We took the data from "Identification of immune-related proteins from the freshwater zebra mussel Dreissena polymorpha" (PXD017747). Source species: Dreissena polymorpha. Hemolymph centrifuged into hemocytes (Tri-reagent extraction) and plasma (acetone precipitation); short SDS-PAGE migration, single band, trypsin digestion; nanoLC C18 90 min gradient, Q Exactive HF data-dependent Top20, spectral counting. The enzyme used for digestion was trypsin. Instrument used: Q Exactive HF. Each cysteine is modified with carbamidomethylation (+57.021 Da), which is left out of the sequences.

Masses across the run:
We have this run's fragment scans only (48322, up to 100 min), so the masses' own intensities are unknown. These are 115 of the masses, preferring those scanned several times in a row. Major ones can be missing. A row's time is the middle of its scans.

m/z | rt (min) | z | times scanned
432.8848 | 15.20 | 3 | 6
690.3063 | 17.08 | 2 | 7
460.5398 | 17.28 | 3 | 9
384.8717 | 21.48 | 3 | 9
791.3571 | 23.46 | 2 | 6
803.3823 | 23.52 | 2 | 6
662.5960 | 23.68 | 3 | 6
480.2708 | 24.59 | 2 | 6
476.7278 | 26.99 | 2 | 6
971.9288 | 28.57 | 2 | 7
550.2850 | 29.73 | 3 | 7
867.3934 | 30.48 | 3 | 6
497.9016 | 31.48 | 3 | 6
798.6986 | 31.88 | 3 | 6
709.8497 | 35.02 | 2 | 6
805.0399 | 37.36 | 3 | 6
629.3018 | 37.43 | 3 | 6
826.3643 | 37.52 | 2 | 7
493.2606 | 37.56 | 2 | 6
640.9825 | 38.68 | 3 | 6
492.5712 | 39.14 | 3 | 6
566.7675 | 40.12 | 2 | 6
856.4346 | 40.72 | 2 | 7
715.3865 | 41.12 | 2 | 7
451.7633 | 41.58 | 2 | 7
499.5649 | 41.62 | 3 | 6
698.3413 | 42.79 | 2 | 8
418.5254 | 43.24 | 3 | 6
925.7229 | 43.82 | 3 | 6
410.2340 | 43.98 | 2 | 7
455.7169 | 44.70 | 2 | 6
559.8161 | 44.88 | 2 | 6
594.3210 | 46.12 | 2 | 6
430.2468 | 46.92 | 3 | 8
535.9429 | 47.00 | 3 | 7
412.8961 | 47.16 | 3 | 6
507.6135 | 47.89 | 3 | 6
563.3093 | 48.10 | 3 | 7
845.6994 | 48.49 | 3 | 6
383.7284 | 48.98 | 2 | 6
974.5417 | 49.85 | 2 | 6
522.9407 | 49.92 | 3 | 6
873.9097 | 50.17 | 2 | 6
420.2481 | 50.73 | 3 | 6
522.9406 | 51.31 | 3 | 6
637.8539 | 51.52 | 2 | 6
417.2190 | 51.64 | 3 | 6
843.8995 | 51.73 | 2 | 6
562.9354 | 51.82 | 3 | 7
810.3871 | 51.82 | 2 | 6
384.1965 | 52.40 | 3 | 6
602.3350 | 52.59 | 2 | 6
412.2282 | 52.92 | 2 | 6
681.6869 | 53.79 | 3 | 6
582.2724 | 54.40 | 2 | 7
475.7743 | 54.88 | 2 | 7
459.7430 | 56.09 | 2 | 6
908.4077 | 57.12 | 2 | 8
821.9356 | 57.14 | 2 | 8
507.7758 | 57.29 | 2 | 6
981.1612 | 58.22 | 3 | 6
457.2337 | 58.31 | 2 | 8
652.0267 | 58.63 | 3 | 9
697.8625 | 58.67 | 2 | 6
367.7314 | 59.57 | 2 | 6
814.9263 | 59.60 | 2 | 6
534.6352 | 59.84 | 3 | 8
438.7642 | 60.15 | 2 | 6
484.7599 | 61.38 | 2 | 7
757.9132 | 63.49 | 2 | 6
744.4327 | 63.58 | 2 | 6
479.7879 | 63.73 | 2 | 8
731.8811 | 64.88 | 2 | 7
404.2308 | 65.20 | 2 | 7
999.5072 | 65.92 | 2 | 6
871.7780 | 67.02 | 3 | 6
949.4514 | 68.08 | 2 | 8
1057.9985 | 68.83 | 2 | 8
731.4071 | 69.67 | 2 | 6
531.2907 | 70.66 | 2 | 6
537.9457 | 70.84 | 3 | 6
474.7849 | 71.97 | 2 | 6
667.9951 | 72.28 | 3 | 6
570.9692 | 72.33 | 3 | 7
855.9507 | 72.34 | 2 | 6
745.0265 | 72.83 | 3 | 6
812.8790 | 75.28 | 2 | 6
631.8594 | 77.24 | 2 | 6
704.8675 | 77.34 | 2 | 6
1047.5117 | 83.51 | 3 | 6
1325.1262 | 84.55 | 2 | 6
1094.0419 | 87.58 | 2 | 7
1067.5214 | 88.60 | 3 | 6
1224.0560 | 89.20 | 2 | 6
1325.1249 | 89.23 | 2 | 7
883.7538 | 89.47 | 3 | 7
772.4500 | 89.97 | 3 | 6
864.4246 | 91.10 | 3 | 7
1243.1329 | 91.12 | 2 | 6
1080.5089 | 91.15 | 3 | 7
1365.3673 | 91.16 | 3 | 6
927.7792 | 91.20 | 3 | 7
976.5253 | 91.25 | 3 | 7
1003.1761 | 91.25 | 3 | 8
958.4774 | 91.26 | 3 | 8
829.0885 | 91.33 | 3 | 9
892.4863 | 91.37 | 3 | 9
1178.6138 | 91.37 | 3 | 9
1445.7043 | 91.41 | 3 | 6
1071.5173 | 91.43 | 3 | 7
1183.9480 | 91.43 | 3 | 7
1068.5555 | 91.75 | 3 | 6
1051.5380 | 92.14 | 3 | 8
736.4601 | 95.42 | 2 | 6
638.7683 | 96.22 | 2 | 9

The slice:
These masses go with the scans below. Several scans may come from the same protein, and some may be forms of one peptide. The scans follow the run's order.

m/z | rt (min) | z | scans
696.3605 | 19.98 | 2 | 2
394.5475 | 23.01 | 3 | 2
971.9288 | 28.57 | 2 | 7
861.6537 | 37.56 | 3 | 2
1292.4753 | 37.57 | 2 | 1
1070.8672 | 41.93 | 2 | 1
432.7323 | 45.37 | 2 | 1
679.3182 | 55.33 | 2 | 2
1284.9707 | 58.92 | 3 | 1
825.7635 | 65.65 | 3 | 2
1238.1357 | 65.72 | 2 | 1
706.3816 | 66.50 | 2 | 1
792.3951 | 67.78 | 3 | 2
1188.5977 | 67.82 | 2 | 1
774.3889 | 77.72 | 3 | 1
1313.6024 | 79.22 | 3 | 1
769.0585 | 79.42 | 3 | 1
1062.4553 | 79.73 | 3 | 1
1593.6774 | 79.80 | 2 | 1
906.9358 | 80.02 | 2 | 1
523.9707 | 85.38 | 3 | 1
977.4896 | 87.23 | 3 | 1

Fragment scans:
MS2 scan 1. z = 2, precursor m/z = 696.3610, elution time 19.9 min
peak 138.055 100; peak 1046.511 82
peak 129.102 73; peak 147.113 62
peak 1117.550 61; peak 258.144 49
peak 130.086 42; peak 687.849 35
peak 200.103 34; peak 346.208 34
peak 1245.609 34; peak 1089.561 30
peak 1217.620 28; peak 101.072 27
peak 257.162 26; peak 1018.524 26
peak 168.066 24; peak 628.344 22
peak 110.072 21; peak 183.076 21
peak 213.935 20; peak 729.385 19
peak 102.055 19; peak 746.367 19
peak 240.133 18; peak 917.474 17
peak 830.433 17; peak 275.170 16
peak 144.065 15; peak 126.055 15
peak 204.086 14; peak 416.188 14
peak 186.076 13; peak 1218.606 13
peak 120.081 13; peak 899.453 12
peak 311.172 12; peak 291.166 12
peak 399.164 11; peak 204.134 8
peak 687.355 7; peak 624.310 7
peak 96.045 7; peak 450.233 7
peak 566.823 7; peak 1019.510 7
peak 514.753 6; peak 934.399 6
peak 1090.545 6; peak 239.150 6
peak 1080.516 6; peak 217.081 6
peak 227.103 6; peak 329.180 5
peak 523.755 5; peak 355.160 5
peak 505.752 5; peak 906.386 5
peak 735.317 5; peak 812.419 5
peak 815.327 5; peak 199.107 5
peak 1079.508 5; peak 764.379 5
Interpreted peaks: 147.11: y1 +K | 275.17: y2 +Q | 346.21: y3 +A | 764.38: y7 | 566.82: y10^2 +RVL | 416.19: b4 | 628.34: b6 +VL | 729.39: b7 +T | 830.43: b8 +T | 917.47: b9 +S | 1046.51: b10 +E | 523.76: b10^2 | 1117.55: b11 +A | 1245.61: b12 +Q | 129.10: y1-H2O | 130.09: y1-NH3 | 257.16: y2-H2O | 258.14: y2-NH3 | 329.18: y3-NH3 | 746.37: y7-H2O | 399.16: b4-NH3 | 812.42: b8-H2O | 899.45: b9-H2O | 450.23: b9-H2O^2 | 514.75: b10-H2O^2 | 1217.62: a12 | 687.36: prec-H2O^2 | 687.85: prec-NH3^2 | 200.10: int. AQ | 217.08: int. SE | 101.07: Imm-Q | 102.06: Imm-E
What it could be:
* SGDRVLTTSEAQK - 99%
Protein: Uncharacterized protein (DPMN_176532, A0A9D4E9N2)

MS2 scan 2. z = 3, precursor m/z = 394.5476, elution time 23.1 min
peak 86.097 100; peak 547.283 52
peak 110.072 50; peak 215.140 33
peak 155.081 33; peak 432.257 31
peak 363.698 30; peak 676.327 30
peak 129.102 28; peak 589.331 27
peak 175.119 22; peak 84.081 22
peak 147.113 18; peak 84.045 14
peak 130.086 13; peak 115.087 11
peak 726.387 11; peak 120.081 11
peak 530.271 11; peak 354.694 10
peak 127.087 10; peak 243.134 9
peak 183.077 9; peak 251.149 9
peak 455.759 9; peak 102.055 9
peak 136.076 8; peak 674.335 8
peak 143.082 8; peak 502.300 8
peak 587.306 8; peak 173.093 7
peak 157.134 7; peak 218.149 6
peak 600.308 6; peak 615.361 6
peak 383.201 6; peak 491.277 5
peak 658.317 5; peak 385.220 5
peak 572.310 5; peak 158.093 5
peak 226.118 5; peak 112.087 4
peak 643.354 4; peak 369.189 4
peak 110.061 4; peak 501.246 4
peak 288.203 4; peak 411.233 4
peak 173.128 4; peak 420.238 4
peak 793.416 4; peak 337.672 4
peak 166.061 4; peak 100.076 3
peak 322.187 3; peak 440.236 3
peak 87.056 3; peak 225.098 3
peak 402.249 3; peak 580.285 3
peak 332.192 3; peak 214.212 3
Interpreted peaks: 147.11: y1 +K | 218.15: y2 +A | 332.19: y3 +N | 502.30: y5 +GL | 589.33: y6 +S | 726.39: y7 +H | 363.70: y7^2 | 420.24: y8^2 +L | 455.76: y9^2 +A | 491.28: y10^2 +A | 129.10: y1-H2O | 130.09: y1-NH3 | 572.31: y6-NH3 | 354.69: y7-H2O^2 | 411.23: y8-H2O^2 | 183.08: b2-H2O | 102.06: a1 | 173.09: a2 | 115.09: int. AA-CO | 143.08: int. AA | 225.10: int. HS | 251.15: int. LH | 322.19: int. ALH | 84.05: Imm-E-H2O | 84.08: Imm-K-NH3 | 86.10: Imm-L/I | 87.06: Imm-N | 110.07: Imm-H
What it could be:
* EAAALHSGLNAK - 99%
Protein: Uncharacterized protein (DPMN_176532, A0A9D4E9N2)

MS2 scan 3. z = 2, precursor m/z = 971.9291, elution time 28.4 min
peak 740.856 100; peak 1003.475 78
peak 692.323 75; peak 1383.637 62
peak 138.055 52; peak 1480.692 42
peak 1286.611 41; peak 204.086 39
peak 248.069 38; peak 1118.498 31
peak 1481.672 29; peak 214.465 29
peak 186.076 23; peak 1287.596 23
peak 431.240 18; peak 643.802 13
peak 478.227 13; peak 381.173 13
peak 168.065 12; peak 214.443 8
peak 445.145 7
Interpreted peaks: 431.24: y4 | 1003.48: y10 | 1118.50: y11 +N[+0.9840] | 1286.61: y13 +PA | 643.80: y13^2 | 1383.64: y14 +P | 692.32: y14^2 | 1480.69: y15 +P | 740.86: y15^2 | 248.07: b2 +SC | 445.15: b4-H2O | 478.23: int. PPPAN[+0.9840]
What it could be:
* SCTNPPPAN[+0.9840]GGAQCVGQAR - 90%
Protein: Uncharacterized protein (DPMN_176532, A0A9D4E9N2)

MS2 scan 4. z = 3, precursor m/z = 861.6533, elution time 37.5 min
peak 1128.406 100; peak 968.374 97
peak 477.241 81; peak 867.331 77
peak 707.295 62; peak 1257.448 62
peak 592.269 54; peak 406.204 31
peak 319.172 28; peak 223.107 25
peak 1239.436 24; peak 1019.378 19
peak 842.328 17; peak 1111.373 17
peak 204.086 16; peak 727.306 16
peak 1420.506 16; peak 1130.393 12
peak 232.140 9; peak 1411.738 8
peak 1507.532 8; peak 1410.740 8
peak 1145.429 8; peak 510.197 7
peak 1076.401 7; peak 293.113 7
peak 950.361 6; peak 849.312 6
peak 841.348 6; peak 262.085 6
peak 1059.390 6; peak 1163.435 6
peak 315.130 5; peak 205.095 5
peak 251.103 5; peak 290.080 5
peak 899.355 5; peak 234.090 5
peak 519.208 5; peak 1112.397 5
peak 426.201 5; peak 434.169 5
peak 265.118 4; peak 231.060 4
Interpreted peaks: 232.14: y2 +GR | 319.17: y3 +S | 406.20: y4 +S | 477.24: y5 +A | 592.27: y6 +D | 707.30: y7 +D | 867.33: y8 +C | 434.17: y8^2 | 968.37: y9 +T | 1128.41: y10 +C | 1257.45: y11 +E | 1420.51: y12 +Y | 1507.53: y13 +S | 315.13: b3 +QGE | 1076.40: b9 | 1163.44: b10 +S | 849.31: y8-H2O | 950.36: y9-H2O | 1111.37: y10-NH3 | 1239.44: y11-H2O | 426.20: b4-NH3 | 727.31: b6-NH3 | 841.35: b7-H2O | 842.33: b7-NH3 | 899.36: b8-NH3 | 1059.39: b9-NH3 | 1145.43: b10-H2O | 223.11: int. SY-CO | 231.06: int. DD | 234.09: int. CT-CO | 251.10: int. SY | 262.09: int. CT | 265.12: int. YE-CO | 290.08: int. EC | 293.11: int. YE
What it could be:
* QGEKWDDGCSYECTCDDASSGR - 99%
Protein: Uncharacterized protein (DPMN_176532, A0A9D4E9N2)

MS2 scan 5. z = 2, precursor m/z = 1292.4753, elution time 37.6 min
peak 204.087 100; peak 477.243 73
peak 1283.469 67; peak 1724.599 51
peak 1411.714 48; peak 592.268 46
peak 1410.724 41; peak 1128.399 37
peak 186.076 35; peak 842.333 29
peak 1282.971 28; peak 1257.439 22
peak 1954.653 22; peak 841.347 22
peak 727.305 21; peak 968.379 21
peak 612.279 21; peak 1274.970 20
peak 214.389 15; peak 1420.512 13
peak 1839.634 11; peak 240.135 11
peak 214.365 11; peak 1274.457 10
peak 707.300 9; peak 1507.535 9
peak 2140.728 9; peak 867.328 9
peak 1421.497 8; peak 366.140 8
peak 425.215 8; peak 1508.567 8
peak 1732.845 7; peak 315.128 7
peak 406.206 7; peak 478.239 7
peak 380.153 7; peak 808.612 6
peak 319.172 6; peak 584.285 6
Interpreted peaks: 319.17: y3 +SGR | 406.21: y4 +S | 477.24: y5 +A | 592.27: y6 +D | 707.30: y7 +D | 867.33: y8 +C | 968.38: y9 +T | 1128.40: y10 +C | 1257.44: y11 +E | 1420.51: y12 +Y | 1507.54: y13 +S | 1724.60: y15 +GC | 1839.63: y16 +D | 1954.65: y17 +D | 2140.73: y18 +W | 315.13: b3 +QGE | 425.22: b4-H2O | 612.28: b5-NH3 | 727.31: b6-NH3 | 841.35: b7-H2O | 842.33: b7-NH3 | 1282.97: prec-H2O^2 | 1283.47: prec-NH3^2
What it could be:
* QGEKWDDGCSYECTCDDASSGR picked at isotope +1 - 99%
Protein: Uncharacterized protein (DPMN_176532, A0A9D4E9N2)

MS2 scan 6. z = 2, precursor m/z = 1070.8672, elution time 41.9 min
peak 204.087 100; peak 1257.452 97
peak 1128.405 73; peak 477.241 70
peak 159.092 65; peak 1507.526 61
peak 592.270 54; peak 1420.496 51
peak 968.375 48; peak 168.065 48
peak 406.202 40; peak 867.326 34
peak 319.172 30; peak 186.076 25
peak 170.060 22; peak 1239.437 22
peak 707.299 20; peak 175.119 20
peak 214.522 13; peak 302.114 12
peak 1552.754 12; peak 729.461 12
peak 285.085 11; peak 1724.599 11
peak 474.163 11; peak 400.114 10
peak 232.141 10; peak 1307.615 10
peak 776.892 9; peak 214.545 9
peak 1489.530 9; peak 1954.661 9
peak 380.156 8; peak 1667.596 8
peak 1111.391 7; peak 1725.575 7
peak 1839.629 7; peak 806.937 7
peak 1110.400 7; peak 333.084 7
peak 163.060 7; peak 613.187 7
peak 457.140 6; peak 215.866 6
Compared with scan 4, this peptide measures about 442.22 Da lighter. Recurring here: scan 4's y6, y7, y8, y9, y10, y11, y12 and y13.
Interpreted peaks: 175.12: y1 +R | 232.14: y2 +G | 319.17: y3 +S | 406.20: y4 +S | 477.24: y5 +A | 592.27: y6 +D | 707.30: y7 +D | 867.33: y8 +C | 968.38: y9 +T | 1128.41: y10 +C | 1257.45: y11 +E | 1420.50: y12 +Y | 1507.53: y13 +S | 1724.60: y15 +GC | 1839.63: y16 +D | 1954.66: y17 +D | 302.11: b2 +WD | 474.16: b4 +DG | 1110.40: y10-H2O | 1111.39: y10-NH3 | 1239.44: y11-H2O | 1489.53: y13-H2O | 159.09: Imm-W
What it could be:
* WDDGCSYECTCDDASSGR - 99%
Protein: Uncharacterized protein (DPMN_176532, A0A9D4E9N2)

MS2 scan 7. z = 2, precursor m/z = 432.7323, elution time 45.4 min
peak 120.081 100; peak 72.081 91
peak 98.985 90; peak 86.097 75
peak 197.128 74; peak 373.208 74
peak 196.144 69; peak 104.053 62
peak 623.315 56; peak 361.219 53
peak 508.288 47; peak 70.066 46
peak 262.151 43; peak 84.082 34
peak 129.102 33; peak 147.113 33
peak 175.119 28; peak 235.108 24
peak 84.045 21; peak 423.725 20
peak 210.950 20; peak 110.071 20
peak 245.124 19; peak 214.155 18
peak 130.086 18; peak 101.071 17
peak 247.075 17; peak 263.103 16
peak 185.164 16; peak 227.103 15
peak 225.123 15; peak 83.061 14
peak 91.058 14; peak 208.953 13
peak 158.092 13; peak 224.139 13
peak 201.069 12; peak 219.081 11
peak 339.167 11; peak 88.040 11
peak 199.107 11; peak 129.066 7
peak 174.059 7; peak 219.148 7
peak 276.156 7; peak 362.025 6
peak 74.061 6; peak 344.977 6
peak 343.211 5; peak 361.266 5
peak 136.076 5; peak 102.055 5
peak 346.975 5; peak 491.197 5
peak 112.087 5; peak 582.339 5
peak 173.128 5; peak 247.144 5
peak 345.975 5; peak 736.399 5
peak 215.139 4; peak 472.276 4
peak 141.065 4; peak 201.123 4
Interpreted peaks: 175.12: y1 +R | 262.15: y2 +S | 361.22: y3 +V | 508.29: y4 +F | 623.32: y5 +D | 736.40: y6 +L | 158.09: y1-NH3 | 245.12: y2-NH3 | 343.21: y3-H2O | 224.14: b2-H2O | 225.12: b2-NH3 | 339.17: b3-H2O | 101.07: a1 | 214.16: a2 | 423.73: prec-H2O^2 | 219.15: int. FV-CO | 235.11: int. DF-CO | 247.14: int. FV | 263.10: int. DF | 72.08: Imm-V | 84.05: Imm-Q-NH3 | 86.10: Imm-L/I | 88.04: Imm-D | 112.09: Imm-R-NH3 | 120.08: Imm-F
What it could be:
* QLDFVSR - 99%
Protein: Uncharacterized protein (DPMN_176532, A0A9D4E9N2)

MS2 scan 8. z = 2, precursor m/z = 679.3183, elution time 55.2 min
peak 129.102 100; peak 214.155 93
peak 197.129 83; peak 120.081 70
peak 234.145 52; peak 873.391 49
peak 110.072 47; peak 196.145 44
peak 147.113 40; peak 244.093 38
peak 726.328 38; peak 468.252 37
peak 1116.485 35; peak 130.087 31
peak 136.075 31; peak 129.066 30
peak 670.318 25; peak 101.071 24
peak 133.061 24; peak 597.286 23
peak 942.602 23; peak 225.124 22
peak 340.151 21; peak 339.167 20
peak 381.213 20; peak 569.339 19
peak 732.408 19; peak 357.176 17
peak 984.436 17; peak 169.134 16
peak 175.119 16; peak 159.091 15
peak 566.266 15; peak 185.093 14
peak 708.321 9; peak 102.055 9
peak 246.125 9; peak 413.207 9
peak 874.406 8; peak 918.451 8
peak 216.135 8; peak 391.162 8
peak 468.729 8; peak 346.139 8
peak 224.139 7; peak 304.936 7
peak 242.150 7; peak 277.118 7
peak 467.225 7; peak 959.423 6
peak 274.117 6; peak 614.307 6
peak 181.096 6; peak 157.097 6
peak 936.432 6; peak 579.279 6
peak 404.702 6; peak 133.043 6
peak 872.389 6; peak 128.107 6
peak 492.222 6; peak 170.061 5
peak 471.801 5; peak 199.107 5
Interpreted peaks: 147.11: y1 +K | 234.15: y2 +S | 381.21: y3 +F | 468.25: y4 +S | 597.29: y5 +E | 726.33: y6 +E | 873.39: y7 +F | 1116.49: y9 +DQ | 242.15: b2 +QI | 357.18: b3 +D | 129.10: y1-H2O | 130.09: y1-NH3 | 216.14: y2-H2O | 579.28: y5-H2O | 708.32: y6-H2O | 984.44: y8-NH3 | 492.22: y8-H2O^2 | 224.14: b2-H2O | 225.12: b2-NH3 | 339.17: b3-H2O | 340.15: b3-NH3 | 467.23: b4-H2O | 872.39: b7-H2O | 959.42: b8-H2O | 101.07: a1 | 214.16: a2 | 670.32: prec-H2O^2 | 244.09: int. DQ | 277.12: int. FE | 391.16: int. DQF | 102.06: Imm-E | 120.08: Imm-F
What it could be:
* QIDQFEESFSK - 99%
Protein: Bleomycin hydrolase (DPMN_015176, A0A9D4ND52)

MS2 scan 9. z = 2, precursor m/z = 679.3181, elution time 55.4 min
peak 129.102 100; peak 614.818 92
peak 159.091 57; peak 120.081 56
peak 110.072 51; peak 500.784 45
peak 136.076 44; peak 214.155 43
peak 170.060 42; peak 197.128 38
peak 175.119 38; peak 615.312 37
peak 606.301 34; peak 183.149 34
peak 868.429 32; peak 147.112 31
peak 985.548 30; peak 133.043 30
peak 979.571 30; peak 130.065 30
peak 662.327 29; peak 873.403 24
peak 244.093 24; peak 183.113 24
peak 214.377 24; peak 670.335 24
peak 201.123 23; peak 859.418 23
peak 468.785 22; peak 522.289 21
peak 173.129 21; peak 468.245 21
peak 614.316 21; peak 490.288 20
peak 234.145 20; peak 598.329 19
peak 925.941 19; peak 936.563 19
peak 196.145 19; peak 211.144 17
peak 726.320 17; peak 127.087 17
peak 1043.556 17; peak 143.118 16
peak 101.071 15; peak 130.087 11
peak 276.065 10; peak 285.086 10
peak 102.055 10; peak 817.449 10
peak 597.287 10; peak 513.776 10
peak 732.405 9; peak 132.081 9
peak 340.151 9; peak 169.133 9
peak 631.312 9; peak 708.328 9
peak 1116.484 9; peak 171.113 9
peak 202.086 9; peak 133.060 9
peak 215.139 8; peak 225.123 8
Same precursor as scan 8 and at about the same time. Shared peaks include scan 8's y1, y2, y4, y5, y6, y7 and y9.
Interpreted peaks: 147.11: y1 +K | 234.15: y2 +S | 468.25: y4 +SF | 597.29: y5 +E | 726.32: y6 +E | 873.40: y7 +F | 1116.48: y9 +DQ | 129.10: y1-H2O | 130.09: y1-NH3 | 708.33: y6-H2O | 225.12: b2-NH3 | 340.15: b3-NH3 | 101.07: a1 | 214.16: a2 | 102.06: Imm-E | 120.08: Imm-F
What it could be:
* QIDQFEESFSK - 99%
Protein: Bleomycin hydrolase (DPMN_015176, A0A9D4ND52)

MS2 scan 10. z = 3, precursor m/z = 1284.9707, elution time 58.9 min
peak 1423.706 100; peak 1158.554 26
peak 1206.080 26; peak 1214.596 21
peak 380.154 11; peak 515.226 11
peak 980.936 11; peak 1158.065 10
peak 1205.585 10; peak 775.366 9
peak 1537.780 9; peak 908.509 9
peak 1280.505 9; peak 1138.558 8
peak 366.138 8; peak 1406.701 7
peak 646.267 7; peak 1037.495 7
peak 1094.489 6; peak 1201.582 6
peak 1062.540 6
Interpreted peaks: 1062.54: y11 | 1423.71: y14 +PYT | 515.23: b4 | 646.27: b5 +M | 1280.51: b10 | 1158.07: b20^2 | 1214.60: b21^2 +I | 1537.78: y29-NH3^2 | 1205.59: b21-H2O^2 | 1206.08: b21-NH3^2
What it could be:
* TEFHMNQYNDRPGVQAAINKIPYTTGGTNTAEAIK picked at isotope +2 - 60%
Protein: Uncharacterized protein (DPMN_176532, A0A9D4E9N2), if the peptide is right

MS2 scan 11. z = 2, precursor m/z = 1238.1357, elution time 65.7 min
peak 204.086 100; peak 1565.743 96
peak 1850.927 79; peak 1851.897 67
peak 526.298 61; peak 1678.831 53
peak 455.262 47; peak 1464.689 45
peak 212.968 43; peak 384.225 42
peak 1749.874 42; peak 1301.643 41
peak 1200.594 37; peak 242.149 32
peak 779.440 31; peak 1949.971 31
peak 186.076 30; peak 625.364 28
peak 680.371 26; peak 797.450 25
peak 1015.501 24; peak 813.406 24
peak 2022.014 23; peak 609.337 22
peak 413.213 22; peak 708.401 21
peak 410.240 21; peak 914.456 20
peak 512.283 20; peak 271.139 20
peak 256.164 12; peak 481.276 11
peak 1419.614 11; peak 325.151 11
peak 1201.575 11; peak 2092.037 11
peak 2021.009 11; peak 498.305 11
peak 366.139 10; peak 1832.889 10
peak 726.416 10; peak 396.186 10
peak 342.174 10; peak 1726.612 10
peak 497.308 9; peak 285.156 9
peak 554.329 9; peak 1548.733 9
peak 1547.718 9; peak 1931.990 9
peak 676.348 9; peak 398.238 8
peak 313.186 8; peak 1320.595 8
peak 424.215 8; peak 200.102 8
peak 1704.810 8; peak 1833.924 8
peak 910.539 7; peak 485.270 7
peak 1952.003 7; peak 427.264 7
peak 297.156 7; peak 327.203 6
Interpreted peaks: 676.35: y6 | 813.41: y7 +H | 914.46: y8 +T | 1015.50: y9 +T | 1200.59: y11 +GQ | 1301.64: y12 +T | 1464.69: y13 +Y | 1565.74: y14 +T | 1678.83: y15 +I | 1749.87: y16 +A | 1850.93: y17 +T | 1949.97: y18 +V | 2021.01: y19 +A | 2092.04: y20 +A | 256.16: b3 +AAI | 384.23: b4 +Q | 455.26: b5 +A | 526.30: b6 +A | 625.36: b7 +V | 726.42: b8 +T | 797.45: b9 +A | 910.54: b10 +I | 1547.72: y14-H2O | 1548.73: y14-NH3 | 1832.89: y17-H2O | 1931.99: y18-H2O | 708.40: b8-H2O | 779.44: b9-H2O | 427.26: a5 | 498.31: a6 | 200.10: int. QA | 242.15: int. IQ | 271.14: int. QAA | 313.19: int. AIQ | 2022.01: y19 13C
What it could be:
* AAIQAAVTAITYTGQTTHTDEAIK - 99%
Protein: Uncharacterized protein (DPMN_176532, A0A9D4E9N2)

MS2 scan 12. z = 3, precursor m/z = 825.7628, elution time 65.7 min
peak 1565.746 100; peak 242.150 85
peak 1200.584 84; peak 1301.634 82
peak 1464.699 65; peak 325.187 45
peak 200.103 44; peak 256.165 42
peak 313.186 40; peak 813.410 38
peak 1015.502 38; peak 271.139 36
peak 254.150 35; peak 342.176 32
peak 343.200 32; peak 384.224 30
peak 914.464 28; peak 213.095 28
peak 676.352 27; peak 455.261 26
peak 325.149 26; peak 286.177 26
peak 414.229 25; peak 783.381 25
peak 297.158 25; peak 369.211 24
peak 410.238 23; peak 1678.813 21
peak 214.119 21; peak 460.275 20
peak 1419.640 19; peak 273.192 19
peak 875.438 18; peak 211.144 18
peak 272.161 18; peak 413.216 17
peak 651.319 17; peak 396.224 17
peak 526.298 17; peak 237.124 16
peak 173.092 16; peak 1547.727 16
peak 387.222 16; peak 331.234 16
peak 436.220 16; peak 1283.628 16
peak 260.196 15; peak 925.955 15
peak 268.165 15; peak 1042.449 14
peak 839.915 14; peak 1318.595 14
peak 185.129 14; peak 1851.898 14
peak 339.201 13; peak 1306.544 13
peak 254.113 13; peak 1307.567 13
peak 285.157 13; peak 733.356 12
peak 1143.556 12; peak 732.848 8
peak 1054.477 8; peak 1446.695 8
The same neutral mass as scan 11, in a different charge state and at about the same time. The peaks in common include scan 11's y7, y8, y9, y11, y12, y13, y14 and y15.
Interpreted peaks: 260.20: y2 +IK | 331.23: y3 +A | 460.28: y4 +E | 676.35: y6 +TD | 813.41: y7 +H | 914.46: y8 +T | 1015.50: y9 +T | 1143.56: y10 +Q | 1200.58: y11 +G | 1301.63: y12 +T | 651.32: y12^2 | 1464.70: y13 +Y | 732.85: y13^2 | 1565.75: y14 +T | 783.38: y14^2 | 1678.81: y15 +I | 839.92: y15^2 | 875.44: y16^2 +A | 925.96: y17^2 +T | 256.17: b3 +AAI | 384.22: b4 +Q | 455.26: b5 +A | 526.30: b6 +A | 1283.63: y12-H2O | 1446.70: y13-H2O | 1547.73: y14-H2O | 173.09: int. TA | 185.13: int. AI | 200.10: int. QA | 242.15: int. IQ | 254.15: int. AVT-H2O | 268.17: int. TAI-H2O | 271.14: int. QAA | 272.16: int. AVT | 286.18: int. TAI | 313.19: int. AIQ | 343.20: int. AAVT | 387.22: int. TAIT | 733.36: y13^2 13C
What it could be:
* AAIQAAVTAITYTGQTTHTDEAIK - 99%
Protein: Uncharacterized protein (DPMN_176532, A0A9D4E9N2)

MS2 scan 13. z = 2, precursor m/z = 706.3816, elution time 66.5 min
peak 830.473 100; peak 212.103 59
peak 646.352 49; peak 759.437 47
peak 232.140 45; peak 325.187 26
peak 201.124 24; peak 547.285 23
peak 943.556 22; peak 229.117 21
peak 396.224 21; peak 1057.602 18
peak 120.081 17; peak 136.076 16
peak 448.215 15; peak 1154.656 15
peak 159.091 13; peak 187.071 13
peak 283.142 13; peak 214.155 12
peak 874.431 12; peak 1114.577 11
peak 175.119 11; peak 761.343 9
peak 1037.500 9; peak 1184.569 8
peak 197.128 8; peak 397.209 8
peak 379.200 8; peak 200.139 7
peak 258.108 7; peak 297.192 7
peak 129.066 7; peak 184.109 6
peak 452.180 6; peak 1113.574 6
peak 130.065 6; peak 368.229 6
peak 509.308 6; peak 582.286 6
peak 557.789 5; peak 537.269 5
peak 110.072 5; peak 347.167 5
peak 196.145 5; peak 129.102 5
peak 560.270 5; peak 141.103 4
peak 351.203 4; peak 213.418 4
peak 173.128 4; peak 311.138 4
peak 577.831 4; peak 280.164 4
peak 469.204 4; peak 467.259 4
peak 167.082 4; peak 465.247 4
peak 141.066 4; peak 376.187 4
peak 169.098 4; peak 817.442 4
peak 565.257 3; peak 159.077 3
Interpreted peaks: 175.12: y1 +R | 232.14: y2 +G | 347.17: y3 +D | 448.22: y4 +T | 547.29: y5 +V | 646.35: y6 +V | 759.44: y7 +I | 830.47: y8 +A | 943.56: y9 +I | 1057.60: y10 +N | 1154.66: y11 +P | 577.83: y11^2 | 187.07: b2 +AD | 258.11: b3 +A | 469.20: b5 +PN | 582.29: b6 +I | 452.18: b5-NH3 | 565.26: b6-NH3 | 159.08: a2 | 141.10: int. AP-CO | 169.10: int. AP | 173.13: int. VT-CO | 184.11: int. PN-CO | 201.12: int. VT | 212.10: int. PN | 283.14: int. APN | 325.19: int. PNI | 396.22: int. APNI | 509.31: int. PNIAI
What it could be:
* ADAPNIAIVVTDGR - 99%
Protein: Uncharacterized protein (DPMN_176532, A0A9D4E9N2)
Probably mixed in: VEFYLNSYSYK/2 at m/z 706.84, with 229.12: b2 | 376.19: b3 | 397.21: y3 | 560.27: y4 | 761.34: y6 | 874.43: y7 | 1037.50: y8 | 1184.57: y9

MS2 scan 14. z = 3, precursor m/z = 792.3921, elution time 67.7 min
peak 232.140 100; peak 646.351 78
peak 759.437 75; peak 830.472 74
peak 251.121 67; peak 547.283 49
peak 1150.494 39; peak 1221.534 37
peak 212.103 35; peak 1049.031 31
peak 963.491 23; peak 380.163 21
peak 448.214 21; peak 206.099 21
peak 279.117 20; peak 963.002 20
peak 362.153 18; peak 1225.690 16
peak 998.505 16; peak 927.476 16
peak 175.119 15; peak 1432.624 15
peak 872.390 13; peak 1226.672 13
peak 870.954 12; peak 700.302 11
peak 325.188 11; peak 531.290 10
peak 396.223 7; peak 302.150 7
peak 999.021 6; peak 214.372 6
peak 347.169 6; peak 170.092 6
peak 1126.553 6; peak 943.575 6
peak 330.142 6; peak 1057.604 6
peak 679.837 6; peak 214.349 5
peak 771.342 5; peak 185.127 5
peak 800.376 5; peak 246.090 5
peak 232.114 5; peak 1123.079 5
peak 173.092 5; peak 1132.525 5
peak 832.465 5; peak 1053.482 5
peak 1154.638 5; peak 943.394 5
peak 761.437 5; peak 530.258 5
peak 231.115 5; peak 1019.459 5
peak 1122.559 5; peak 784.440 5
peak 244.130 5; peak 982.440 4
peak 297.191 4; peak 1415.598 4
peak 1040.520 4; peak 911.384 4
Compared with scan 13, this peptide measures about 963.41 Da heavier. Shared peaks include that scan's y3, y4, y5, y6, y7, y8, y10 and y11. Moved by the same mass: scan 13's b2 to 1150.49 (b11 here), b3 to 1221.53 (b12 here), b5 to 1432.62 (b14 here).
Interpreted peaks: 175.12: y1 +R | 232.14: y2 +G | 347.17: y3 +D | 448.21: y4 +T | 547.28: y5 +V | 646.35: y6 +V | 759.44: y7 +I | 830.47: y8 +A | 1057.60: y10 +NI | 1154.64: y11 +P | 1225.69: y12 +A | 784.44: y15^2 +RAD | 927.48: y18^2 +NGD | 963.00: y19^2 +A | 998.51: y20^2 +A | 1049.03: y21^2 +T | 1122.56: y22^2 +F | 279.12: b2 +MF | 380.16: b3 +T | 1150.49: b11 | 1221.53: b12 +A | 1432.62: b14 +PN | 330.14: y3-NH3 | 530.26: y5-NH3 | 1040.52: y21-NH3^2 | 362.15: b3-H2O | 1415.60: b14-NH3 | 800.38: b16-NH3^2 | 251.12: a2 | 173.09: int. TA | 185.13: int. IA | 212.10: int. PN | 244.13: int. TAA | 325.19: int. PNI | 396.22: int. APNI
What it could be:
* MFTAANGDRADAPNIAIVVTDGR - 90%
Protein: Uncharacterized protein (DPMN_176532, A0A9D4E9N2)

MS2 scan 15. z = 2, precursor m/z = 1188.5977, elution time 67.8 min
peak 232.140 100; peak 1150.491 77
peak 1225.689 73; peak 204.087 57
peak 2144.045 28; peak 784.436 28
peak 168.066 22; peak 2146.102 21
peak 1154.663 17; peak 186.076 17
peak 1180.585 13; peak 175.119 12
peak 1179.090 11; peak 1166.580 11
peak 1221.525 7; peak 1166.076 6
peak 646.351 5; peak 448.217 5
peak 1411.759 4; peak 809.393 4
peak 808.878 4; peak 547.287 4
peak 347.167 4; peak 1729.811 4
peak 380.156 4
Interpreted peaks: 175.12: y1 +R | 232.14: y2 +G | 347.17: y3 +D | 448.22: y4 +T | 547.29: y5 +V | 646.35: y6 +V | 1154.66: y11 | 1225.69: y12 +A | 1411.76: y14 +AD | 784.44: y15^2 +R | 1150.49: b11 | 1221.53: b12 +A | 808.88: b16^2 | 1729.81: b17 +I | 2144.05: b21 | 1179.09: prec-H2O^2
What it could be:
* MFTAANGDRADAPNIAIVVTDGR picked at isotope +1 - 99%
Protein: Uncharacterized protein (DPMN_176532, A0A9D4E9N2)

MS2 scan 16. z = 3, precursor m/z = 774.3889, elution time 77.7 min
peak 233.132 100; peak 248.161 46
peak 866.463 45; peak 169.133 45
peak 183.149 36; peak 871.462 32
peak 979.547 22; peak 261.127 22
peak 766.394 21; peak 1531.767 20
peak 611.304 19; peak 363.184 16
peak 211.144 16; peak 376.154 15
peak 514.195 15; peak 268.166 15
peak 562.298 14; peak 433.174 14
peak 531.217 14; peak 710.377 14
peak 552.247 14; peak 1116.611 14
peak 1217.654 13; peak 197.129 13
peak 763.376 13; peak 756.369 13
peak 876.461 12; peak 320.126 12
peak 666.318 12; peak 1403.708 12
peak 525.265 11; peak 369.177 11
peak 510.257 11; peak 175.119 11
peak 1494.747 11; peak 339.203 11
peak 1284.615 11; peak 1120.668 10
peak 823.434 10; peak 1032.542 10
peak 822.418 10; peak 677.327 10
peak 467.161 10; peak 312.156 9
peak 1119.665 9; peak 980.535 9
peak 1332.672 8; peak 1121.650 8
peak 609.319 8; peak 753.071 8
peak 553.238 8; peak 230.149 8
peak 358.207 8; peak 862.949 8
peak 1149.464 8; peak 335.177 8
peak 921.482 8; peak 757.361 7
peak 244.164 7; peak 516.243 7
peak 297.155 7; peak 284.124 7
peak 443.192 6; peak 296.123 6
Interpreted peaks: 248.16: y2 +TK | 363.18: y3 +D | 510.26: y4 +F | 611.30: y5 +T | 710.38: y6 +V | 866.46: y8 +GV | 979.55: y9 +I | 1116.61: y10 +H | 1217.65: y11 +T | 1332.67: y12 +D | 1403.71: y13 +A | 1531.77: y15 +GA | 766.39: y15^2 | 871.46: y17^2 +PI | 261.13: b2 +M[+15.9949]I | 376.15: b3 +D | 433.17: b4 +G | 230.15: y2-H2O | 297.16: y5-H2O^2 | 862.95: y17-NH3^2 | 197.13: b2-CH4SO | 312.16: b3-CH4SO | 369.18: b4-CH4SO | 516.24: b5-CH4SO | 233.13: a2 | 183.15: int. PI-CO | 211.14: int. PI | 268.17: int. PIG | 320.13: int. DGF | 339.20: int. PIGA | 525.27: int. PIGAAD
What it could be:
* M[+15.9949]IDGFPIGAADTHIGVVTFDTK - 99%
Protein: Uncharacterized protein (DPMN_176532, A0A9D4E9N2)

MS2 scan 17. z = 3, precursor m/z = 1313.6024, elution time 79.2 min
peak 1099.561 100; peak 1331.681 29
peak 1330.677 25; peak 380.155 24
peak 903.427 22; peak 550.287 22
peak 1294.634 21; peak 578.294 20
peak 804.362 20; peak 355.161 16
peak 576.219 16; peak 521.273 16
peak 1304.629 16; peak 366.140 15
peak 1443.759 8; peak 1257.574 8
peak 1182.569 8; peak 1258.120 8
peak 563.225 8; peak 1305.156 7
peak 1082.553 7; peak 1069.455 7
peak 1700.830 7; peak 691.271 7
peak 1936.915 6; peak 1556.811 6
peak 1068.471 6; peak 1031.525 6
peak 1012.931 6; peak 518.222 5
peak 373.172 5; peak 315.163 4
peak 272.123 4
Interpreted peaks: 521.27: y4 | 1099.56: y9 | 550.29: y9^2 | 1700.83: y14 | 563.23: b4 | 691.27: b5 +Q | 804.36: b6 +L | 903.43: b7 +V | 1031.53: b8 +K | 1012.93: b16^2 | 1069.46: b17^2 +L | 1082.55: y9-NH3
What it could be:
* DFYHQLVKPDCMDMEDLVCIVNDPRPNNPYNK picked at isotope +2 - 90%
Protein: Bleomycin hydrolase (DPMN_015176, A0A9D4ND52)

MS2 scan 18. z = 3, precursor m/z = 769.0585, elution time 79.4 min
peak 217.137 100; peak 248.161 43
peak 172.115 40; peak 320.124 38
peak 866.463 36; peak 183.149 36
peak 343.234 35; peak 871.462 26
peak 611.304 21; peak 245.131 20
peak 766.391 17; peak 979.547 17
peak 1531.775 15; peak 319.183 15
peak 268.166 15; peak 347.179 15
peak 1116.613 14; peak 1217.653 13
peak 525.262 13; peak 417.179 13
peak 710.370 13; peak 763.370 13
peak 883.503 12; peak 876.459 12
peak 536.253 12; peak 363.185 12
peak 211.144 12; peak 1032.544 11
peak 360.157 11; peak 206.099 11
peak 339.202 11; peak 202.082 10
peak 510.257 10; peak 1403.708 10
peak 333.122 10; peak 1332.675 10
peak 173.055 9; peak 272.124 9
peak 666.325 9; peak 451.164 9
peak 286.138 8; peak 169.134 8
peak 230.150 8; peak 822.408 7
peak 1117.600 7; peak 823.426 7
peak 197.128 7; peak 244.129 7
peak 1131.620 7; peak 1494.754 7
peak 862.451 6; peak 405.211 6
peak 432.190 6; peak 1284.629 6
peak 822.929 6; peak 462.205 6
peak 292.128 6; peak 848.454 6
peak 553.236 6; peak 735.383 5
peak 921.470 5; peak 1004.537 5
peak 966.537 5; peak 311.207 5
Relative to scan 16, this peptide measures about 15.99 Da lighter. Recurring here: that scan's y9, y10, y11, y12, y13, y15, y15^2 and y17^2. Moved by the same mass: scan 16's b2 to 245.13, b3 to 360.16, b4 to 417.18.
Interpreted peaks: 248.16: y2 +TK | 363.19: y3 +D | 510.26: y4 +F | 611.30: y5 +T | 710.37: y6 +V | 866.46: y8 +GV | 979.55: y9 +I | 1116.61: y10 +H | 1217.65: y11 +T | 1332.68: y12 +D | 1403.71: y13 +A | 1531.78: y15 +GA | 766.39: y15^2 | 822.93: y16^2 +I | 871.46: y17^2 +P | 245.13: b2 +MI | 360.16: b3 +D | 417.18: b4 +G | 230.15: y2-H2O | 347.18: y6-NH3^2 | 848.45: y8-H2O | 862.45: y17-H2O^2 | 217.14: a2 | 763.37: prec-NH3^3 | 173.06: int. DG | 183.15: int. PI-CO | 211.14: int. PI | 268.17: int. PIG | 286.14: int. IDG | 320.12: int. DGF | 339.20: int. PIGA | 823.43: y16^2 13C
What it could be:
* MIDGFPIGAADTHIGVVTFDTK - 99%
Protein: Uncharacterized protein (DPMN_176532, A0A9D4E9N2)

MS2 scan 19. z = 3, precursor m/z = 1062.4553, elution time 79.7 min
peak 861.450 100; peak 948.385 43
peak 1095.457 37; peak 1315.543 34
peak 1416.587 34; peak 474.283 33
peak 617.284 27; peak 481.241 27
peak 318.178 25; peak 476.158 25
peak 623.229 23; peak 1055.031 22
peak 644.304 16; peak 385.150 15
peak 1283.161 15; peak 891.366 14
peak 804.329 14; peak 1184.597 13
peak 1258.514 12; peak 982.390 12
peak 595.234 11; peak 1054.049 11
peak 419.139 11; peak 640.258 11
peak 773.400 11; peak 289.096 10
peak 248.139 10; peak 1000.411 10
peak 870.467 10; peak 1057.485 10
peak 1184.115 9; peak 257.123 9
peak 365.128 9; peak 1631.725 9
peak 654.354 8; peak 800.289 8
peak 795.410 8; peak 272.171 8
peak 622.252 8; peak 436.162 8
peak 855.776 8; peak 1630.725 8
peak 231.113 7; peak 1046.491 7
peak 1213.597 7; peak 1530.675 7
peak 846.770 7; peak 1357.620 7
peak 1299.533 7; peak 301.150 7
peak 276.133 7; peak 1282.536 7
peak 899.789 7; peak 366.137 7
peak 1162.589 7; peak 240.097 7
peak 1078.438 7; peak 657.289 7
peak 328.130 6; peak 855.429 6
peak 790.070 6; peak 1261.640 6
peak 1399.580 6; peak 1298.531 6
Interpreted peaks: 318.18: y3 +NGK | 481.24: y4 +Y | 644.30: y5 +Y | 804.33: y6 +C | 891.37: y7 +S | 948.39: y8 +G | 1095.46: y9 +F | 1258.51: y10 +Y | 1315.54: y11 +G | 1416.59: y12 +T | 1630.73: y14 +TL | 276.13: b2 +QF | 436.16: b3 +C | 640.26: b5 +GF | 800.29: b6 +C | 1000.41: b8 +SL | 1299.53: b11 +GNQ | 301.15: y3-NH3 | 1078.44: y9-NH3 | 1298.53: y11-NH3 | 1399.58: y12-NH3 | 419.14: b3-NH3 | 476.16: b4-NH3 | 622.25: b5-H2O | 623.23: b5-NH3 | 982.39: b8-H2O | 248.14: a2 | 257.12: int. QQ | 365.13: int. FCG | 1631.73: y14 13C
What it could be:
* QFCGFCSLGNQQQTLTGYFGSCYYNGK - 99%
Protein: Uncharacterized protein (DPMN_176532, A0A9D4E9N2)

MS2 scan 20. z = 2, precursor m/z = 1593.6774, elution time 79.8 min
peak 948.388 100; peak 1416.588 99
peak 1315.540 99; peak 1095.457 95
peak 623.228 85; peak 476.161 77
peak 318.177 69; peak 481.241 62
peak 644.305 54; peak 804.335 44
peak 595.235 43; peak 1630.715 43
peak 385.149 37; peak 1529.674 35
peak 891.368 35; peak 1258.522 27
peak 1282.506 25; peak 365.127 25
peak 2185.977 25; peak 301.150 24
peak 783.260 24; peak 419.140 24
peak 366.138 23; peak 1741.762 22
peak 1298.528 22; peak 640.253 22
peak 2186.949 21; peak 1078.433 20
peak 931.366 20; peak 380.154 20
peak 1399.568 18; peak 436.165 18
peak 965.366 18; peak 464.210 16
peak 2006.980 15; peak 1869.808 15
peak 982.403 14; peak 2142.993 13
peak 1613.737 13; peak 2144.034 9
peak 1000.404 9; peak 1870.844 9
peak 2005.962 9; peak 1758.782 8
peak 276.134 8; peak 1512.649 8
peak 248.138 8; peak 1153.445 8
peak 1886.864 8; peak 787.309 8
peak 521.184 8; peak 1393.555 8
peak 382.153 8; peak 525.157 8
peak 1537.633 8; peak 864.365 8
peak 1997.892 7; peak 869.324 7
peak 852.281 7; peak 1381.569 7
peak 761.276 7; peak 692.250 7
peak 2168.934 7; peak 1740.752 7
Interpreted peaks: 318.18: y3 +NGK | 481.24: y4 +Y | 644.31: y5 +Y | 804.34: y6 +C | 891.37: y7 +S | 948.39: y8 +G | 1095.46: y9 +F | 1258.52: y10 +Y | 1315.54: y11 +G | 1416.59: y12 +T | 1529.67: y13 +L | 1630.72: y14 +T | 1758.78: y15 +Q | 2185.98: y19 | 276.13: b2 +QF | 436.17: b3 +C | 640.25: b5 +GF | 1000.40: b8 +CSL | 301.15: y3-NH3 | 464.21: y4-NH3 | 787.31: y6-NH3 | 931.37: y8-NH3 | 1078.43: y9-NH3 | 1399.57: y12-NH3 | 1512.65: y13-NH3 | 1741.76: y15-NH3 | 1869.81: y16-NH3 | 2168.93: y19-NH3 | 419.14: b3-NH3 | 476.16: b4-NH3 | 623.23: b5-NH3 | 783.26: b6-NH3 | 1282.51: b11-NH3 | 1537.63: b13-H2O | 248.14: a2 | 365.13: int. FCG | 525.16: int. CGFC
What it could be:
* QFCGFCSLGNQQQTLTGYFGSCYYNGK picked at isotope +1 - 75%
* QFCGFCSLGN[+0.9840]QQQTLTGYFGSCYYNGK - 10%
* QFCGFCSLGNQ[+0.9840]QQTLTGYFGSCYYNGK - 10%
Protein: Uncharacterized protein (DPMN_176532, A0A9D4E9N2)

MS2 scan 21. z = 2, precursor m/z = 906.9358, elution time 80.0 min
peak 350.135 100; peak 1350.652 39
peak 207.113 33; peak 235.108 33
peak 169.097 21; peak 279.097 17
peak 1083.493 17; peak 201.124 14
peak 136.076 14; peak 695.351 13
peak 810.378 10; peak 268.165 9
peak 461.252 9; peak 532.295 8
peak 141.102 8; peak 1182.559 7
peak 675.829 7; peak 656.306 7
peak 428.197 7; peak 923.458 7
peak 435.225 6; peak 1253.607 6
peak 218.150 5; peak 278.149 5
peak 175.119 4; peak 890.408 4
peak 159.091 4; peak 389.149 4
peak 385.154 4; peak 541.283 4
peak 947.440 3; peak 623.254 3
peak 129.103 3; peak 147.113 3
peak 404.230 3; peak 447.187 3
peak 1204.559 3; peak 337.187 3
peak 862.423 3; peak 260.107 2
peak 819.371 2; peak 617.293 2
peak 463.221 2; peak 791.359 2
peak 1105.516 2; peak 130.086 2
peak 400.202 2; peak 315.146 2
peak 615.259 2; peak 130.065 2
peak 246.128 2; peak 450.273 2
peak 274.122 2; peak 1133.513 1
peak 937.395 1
Interpreted peaks: 147.11: y1 +K | 218.15: y2 +A | 404.23: y3 +W | 461.25: y4 +G | 695.35: y6 +YA | 810.38: y7 +D | 923.46: y8 +I | 1083.49: y9 +C | 1182.56: y10 +V | 1253.61: y11 +A | 1350.65: y12 +P | 675.83: y12^2 | 235.11: b2 +AY | 350.14: b3 +D | 463.22: b4 +I | 890.41: b8 | 129.10: y1-H2O | 130.09: y1-NH3 | 201.12: y2-NH3 | 207.11: a2 | 435.23: a4 | 141.10: int. PA-CO | 169.10: int. PA | 246.13: int. CI-CO | 260.11: int. VC | 268.17: int. PAV | 274.12: int. CI | 279.10: int. YD | 315.15: int. AGW | 389.15: int. CID | 428.20: int. PAVC | 541.28: int. PAVCI | 656.31: int. PAVCID | 136.08: Imm-Y | 159.09: Imm-W
What it could be:
* AYDIPAVCIDYAGWAK - 99%
Protein: Uncharacterized protein (DPMN_176532, A0A9D4E9N2)

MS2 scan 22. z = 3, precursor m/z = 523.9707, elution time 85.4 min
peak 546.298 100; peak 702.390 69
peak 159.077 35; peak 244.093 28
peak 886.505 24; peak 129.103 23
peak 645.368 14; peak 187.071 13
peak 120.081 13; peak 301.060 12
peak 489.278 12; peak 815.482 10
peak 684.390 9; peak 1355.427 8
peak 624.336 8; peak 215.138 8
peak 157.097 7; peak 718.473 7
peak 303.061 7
Interpreted peaks: 489.28: y5 | 546.30: y6 +G | 645.37: y7 +V | 702.39: y8 +G | 886.51: y10 +AI | 187.07: b2 +DA | 244.09: b3 +G | 684.39: b7 | 159.08: a2 | 129.10: int. GV-CO | 157.10: int. GV | 215.14: int. IT
What it could be:
* DAGITLLAIGVGSGIGR - 99%
Protein: Uncharacterized protein (DPMN_176532, A0A9D4E9N2)

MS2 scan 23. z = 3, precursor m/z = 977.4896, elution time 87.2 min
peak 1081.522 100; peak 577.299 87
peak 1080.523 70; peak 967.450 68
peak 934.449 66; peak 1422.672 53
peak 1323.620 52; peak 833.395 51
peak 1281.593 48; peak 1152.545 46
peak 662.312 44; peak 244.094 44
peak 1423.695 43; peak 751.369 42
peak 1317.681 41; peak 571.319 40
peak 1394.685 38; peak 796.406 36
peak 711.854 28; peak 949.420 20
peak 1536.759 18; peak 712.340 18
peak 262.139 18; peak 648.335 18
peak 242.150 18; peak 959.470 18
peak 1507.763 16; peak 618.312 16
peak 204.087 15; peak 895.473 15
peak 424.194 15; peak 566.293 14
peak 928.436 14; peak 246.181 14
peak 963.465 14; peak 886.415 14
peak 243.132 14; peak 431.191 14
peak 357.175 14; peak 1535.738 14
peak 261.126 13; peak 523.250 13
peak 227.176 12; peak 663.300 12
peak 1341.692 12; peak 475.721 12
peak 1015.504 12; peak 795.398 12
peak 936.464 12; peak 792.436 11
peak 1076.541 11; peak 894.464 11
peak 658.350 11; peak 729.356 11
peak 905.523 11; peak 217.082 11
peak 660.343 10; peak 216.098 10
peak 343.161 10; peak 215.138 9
Interpreted peaks: 246.18: y2 +VK | 618.31: y5 +NEE | 833.40: y7 +SQ | 934.45: y8 +T | 1081.52: y9 +F | 1152.55: y10 +A | 1281.59: y11 +E | 1394.69: y12 +L | 1507.76: y13 +I | 566.29: b5 | 751.37: b7 +GQ | 967.45: b9 +SE | 1080.52: b10 +I | 1323.62: b12 +QD | 662.31: b12^2 | 1422.67: b13 +V | 711.85: b13^2 | 729.36: y6-NH3 | 795.40: y14-NH3^2 | 949.42: b9-H2O | 475.72: b9-NH3^2 | 215.14: int. EI-CO | 216.10: int. QS | 217.08: int. SE | 227.18: int. IL | 242.15: int. IQ | 243.13: int. EI | 244.09: int. QD | 343.16: int. QDV | 357.18: int. IQD | 431.19: int. TSQN
What it could be:
* HLDLSGQSEIQDVILEAFTSQNEEVK picked at isotope +1 - 99%
Protein: TATA-binding protein interacting (TIP20) domain-containing protein (DPMN_021261, A0A9D4SBN0)

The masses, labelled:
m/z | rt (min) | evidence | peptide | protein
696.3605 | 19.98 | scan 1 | SGDRVLTTSEAQK | Uncharacterized protein (A0A9D4E9N2)
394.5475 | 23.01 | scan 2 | EAAALHSGLNAK | Uncharacterized protein (A0A9D4E9N2)
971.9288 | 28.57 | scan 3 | SCTNPPPAN[+0.9840]GGAQCVGQAR | Uncharacterized protein (A0A9D4E9N2)
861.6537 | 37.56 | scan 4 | QGEKWDDGCSYECTCDDASSGR | Uncharacterized protein (A0A9D4E9N2)
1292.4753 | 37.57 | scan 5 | QGEKWDDGCSYECTCDDASSGR picked at isotope +1 | Uncharacterized protein (A0A9D4E9N2)
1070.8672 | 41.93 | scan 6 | WDDGCSYECTCDDASSGR | Uncharacterized protein (A0A9D4E9N2)
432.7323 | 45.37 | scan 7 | QLDFVSR | Uncharacterized protein (A0A9D4E9N2)
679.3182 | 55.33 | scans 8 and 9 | QIDQFEESFSK | Bleomycin hydrolase (A0A9D4ND52)
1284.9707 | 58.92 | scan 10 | TEFHMNQYNDRPGVQAAINKIPYTTGGTNTAEAIK picked at isotope +2 (uncertain) | Uncharacterized protein (A0A9D4E9N2), if the peptide is right
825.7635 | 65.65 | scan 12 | AAIQAAVTAITYTGQTTHTDEAIK | Uncharacterized protein (A0A9D4E9N2)
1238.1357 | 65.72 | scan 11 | AAIQAAVTAITYTGQTTHTDEAIK | Uncharacterized protein (A0A9D4E9N2)
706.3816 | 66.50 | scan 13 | ADAPNIAIVVTDGR | Uncharacterized protein (A0A9D4E9N2)
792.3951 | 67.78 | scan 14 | MFTAANGDRADAPNIAIVVTDGR | Uncharacterized protein (A0A9D4E9N2)
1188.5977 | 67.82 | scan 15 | MFTAANGDRADAPNIAIVVTDGR picked at isotope +1 | Uncharacterized protein (A0A9D4E9N2)
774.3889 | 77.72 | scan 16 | M[+15.9949]IDGFPIGAADTHIGVVTFDTK | Uncharacterized protein (A0A9D4E9N2)
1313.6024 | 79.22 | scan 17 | DFYHQLVKPDCMDMEDLVCIVNDPRPNNPYNK picked at isotope +2 | Bleomycin hydrolase (A0A9D4ND52)
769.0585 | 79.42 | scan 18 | MIDGFPIGAADTHIGVVTFDTK | Uncharacterized protein (A0A9D4E9N2)
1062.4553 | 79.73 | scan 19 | QFCGFCSLGNQQQTLTGYFGSCYYNGK | Uncharacterized protein (A0A9D4E9N2)
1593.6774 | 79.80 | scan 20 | QFCGFCSLGNQQQTLTGYFGSCYYNGK picked at isotope +1 (uncertain) | Uncharacterized protein (A0A9D4E9N2)
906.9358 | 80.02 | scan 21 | AYDIPAVCIDYAGWAK | Uncharacterized protein (A0A9D4E9N2)
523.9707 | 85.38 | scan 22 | DAGITLLAIGVGSGIGR | Uncharacterized protein (A0A9D4E9N2)
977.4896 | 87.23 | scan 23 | HLDLSGQSEIQDVILEAFTSQNEEVK picked at isotope +1 | TATA-binding protein interacting (TIP20) domain-containing protein (A0A9D4SBN0)

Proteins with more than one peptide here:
- Scans 1, 2, 3, 4, 5, 6, 7, 11, 12, 13, 14, 15, 16, 18, 19, 20, 21 and 22: 13 peptides of Uncharacterized protein (DPMN_176532, A0A9D4E9N2). These scans cover residues 54-60, 157-168, 243-261, 329-350, 364-387, 634-650, 794-829, 916-931, 980-1006 and 1010-1031 of its 1687 residues. Scan 10 may belong here too.
- Scans 8, 9 and 17: 2 peptides of Bleomycin hydrolase (DPMN_015176, A0A9D4ND52). These scans cover residues 10-20 and 263-294 of its 467 residues.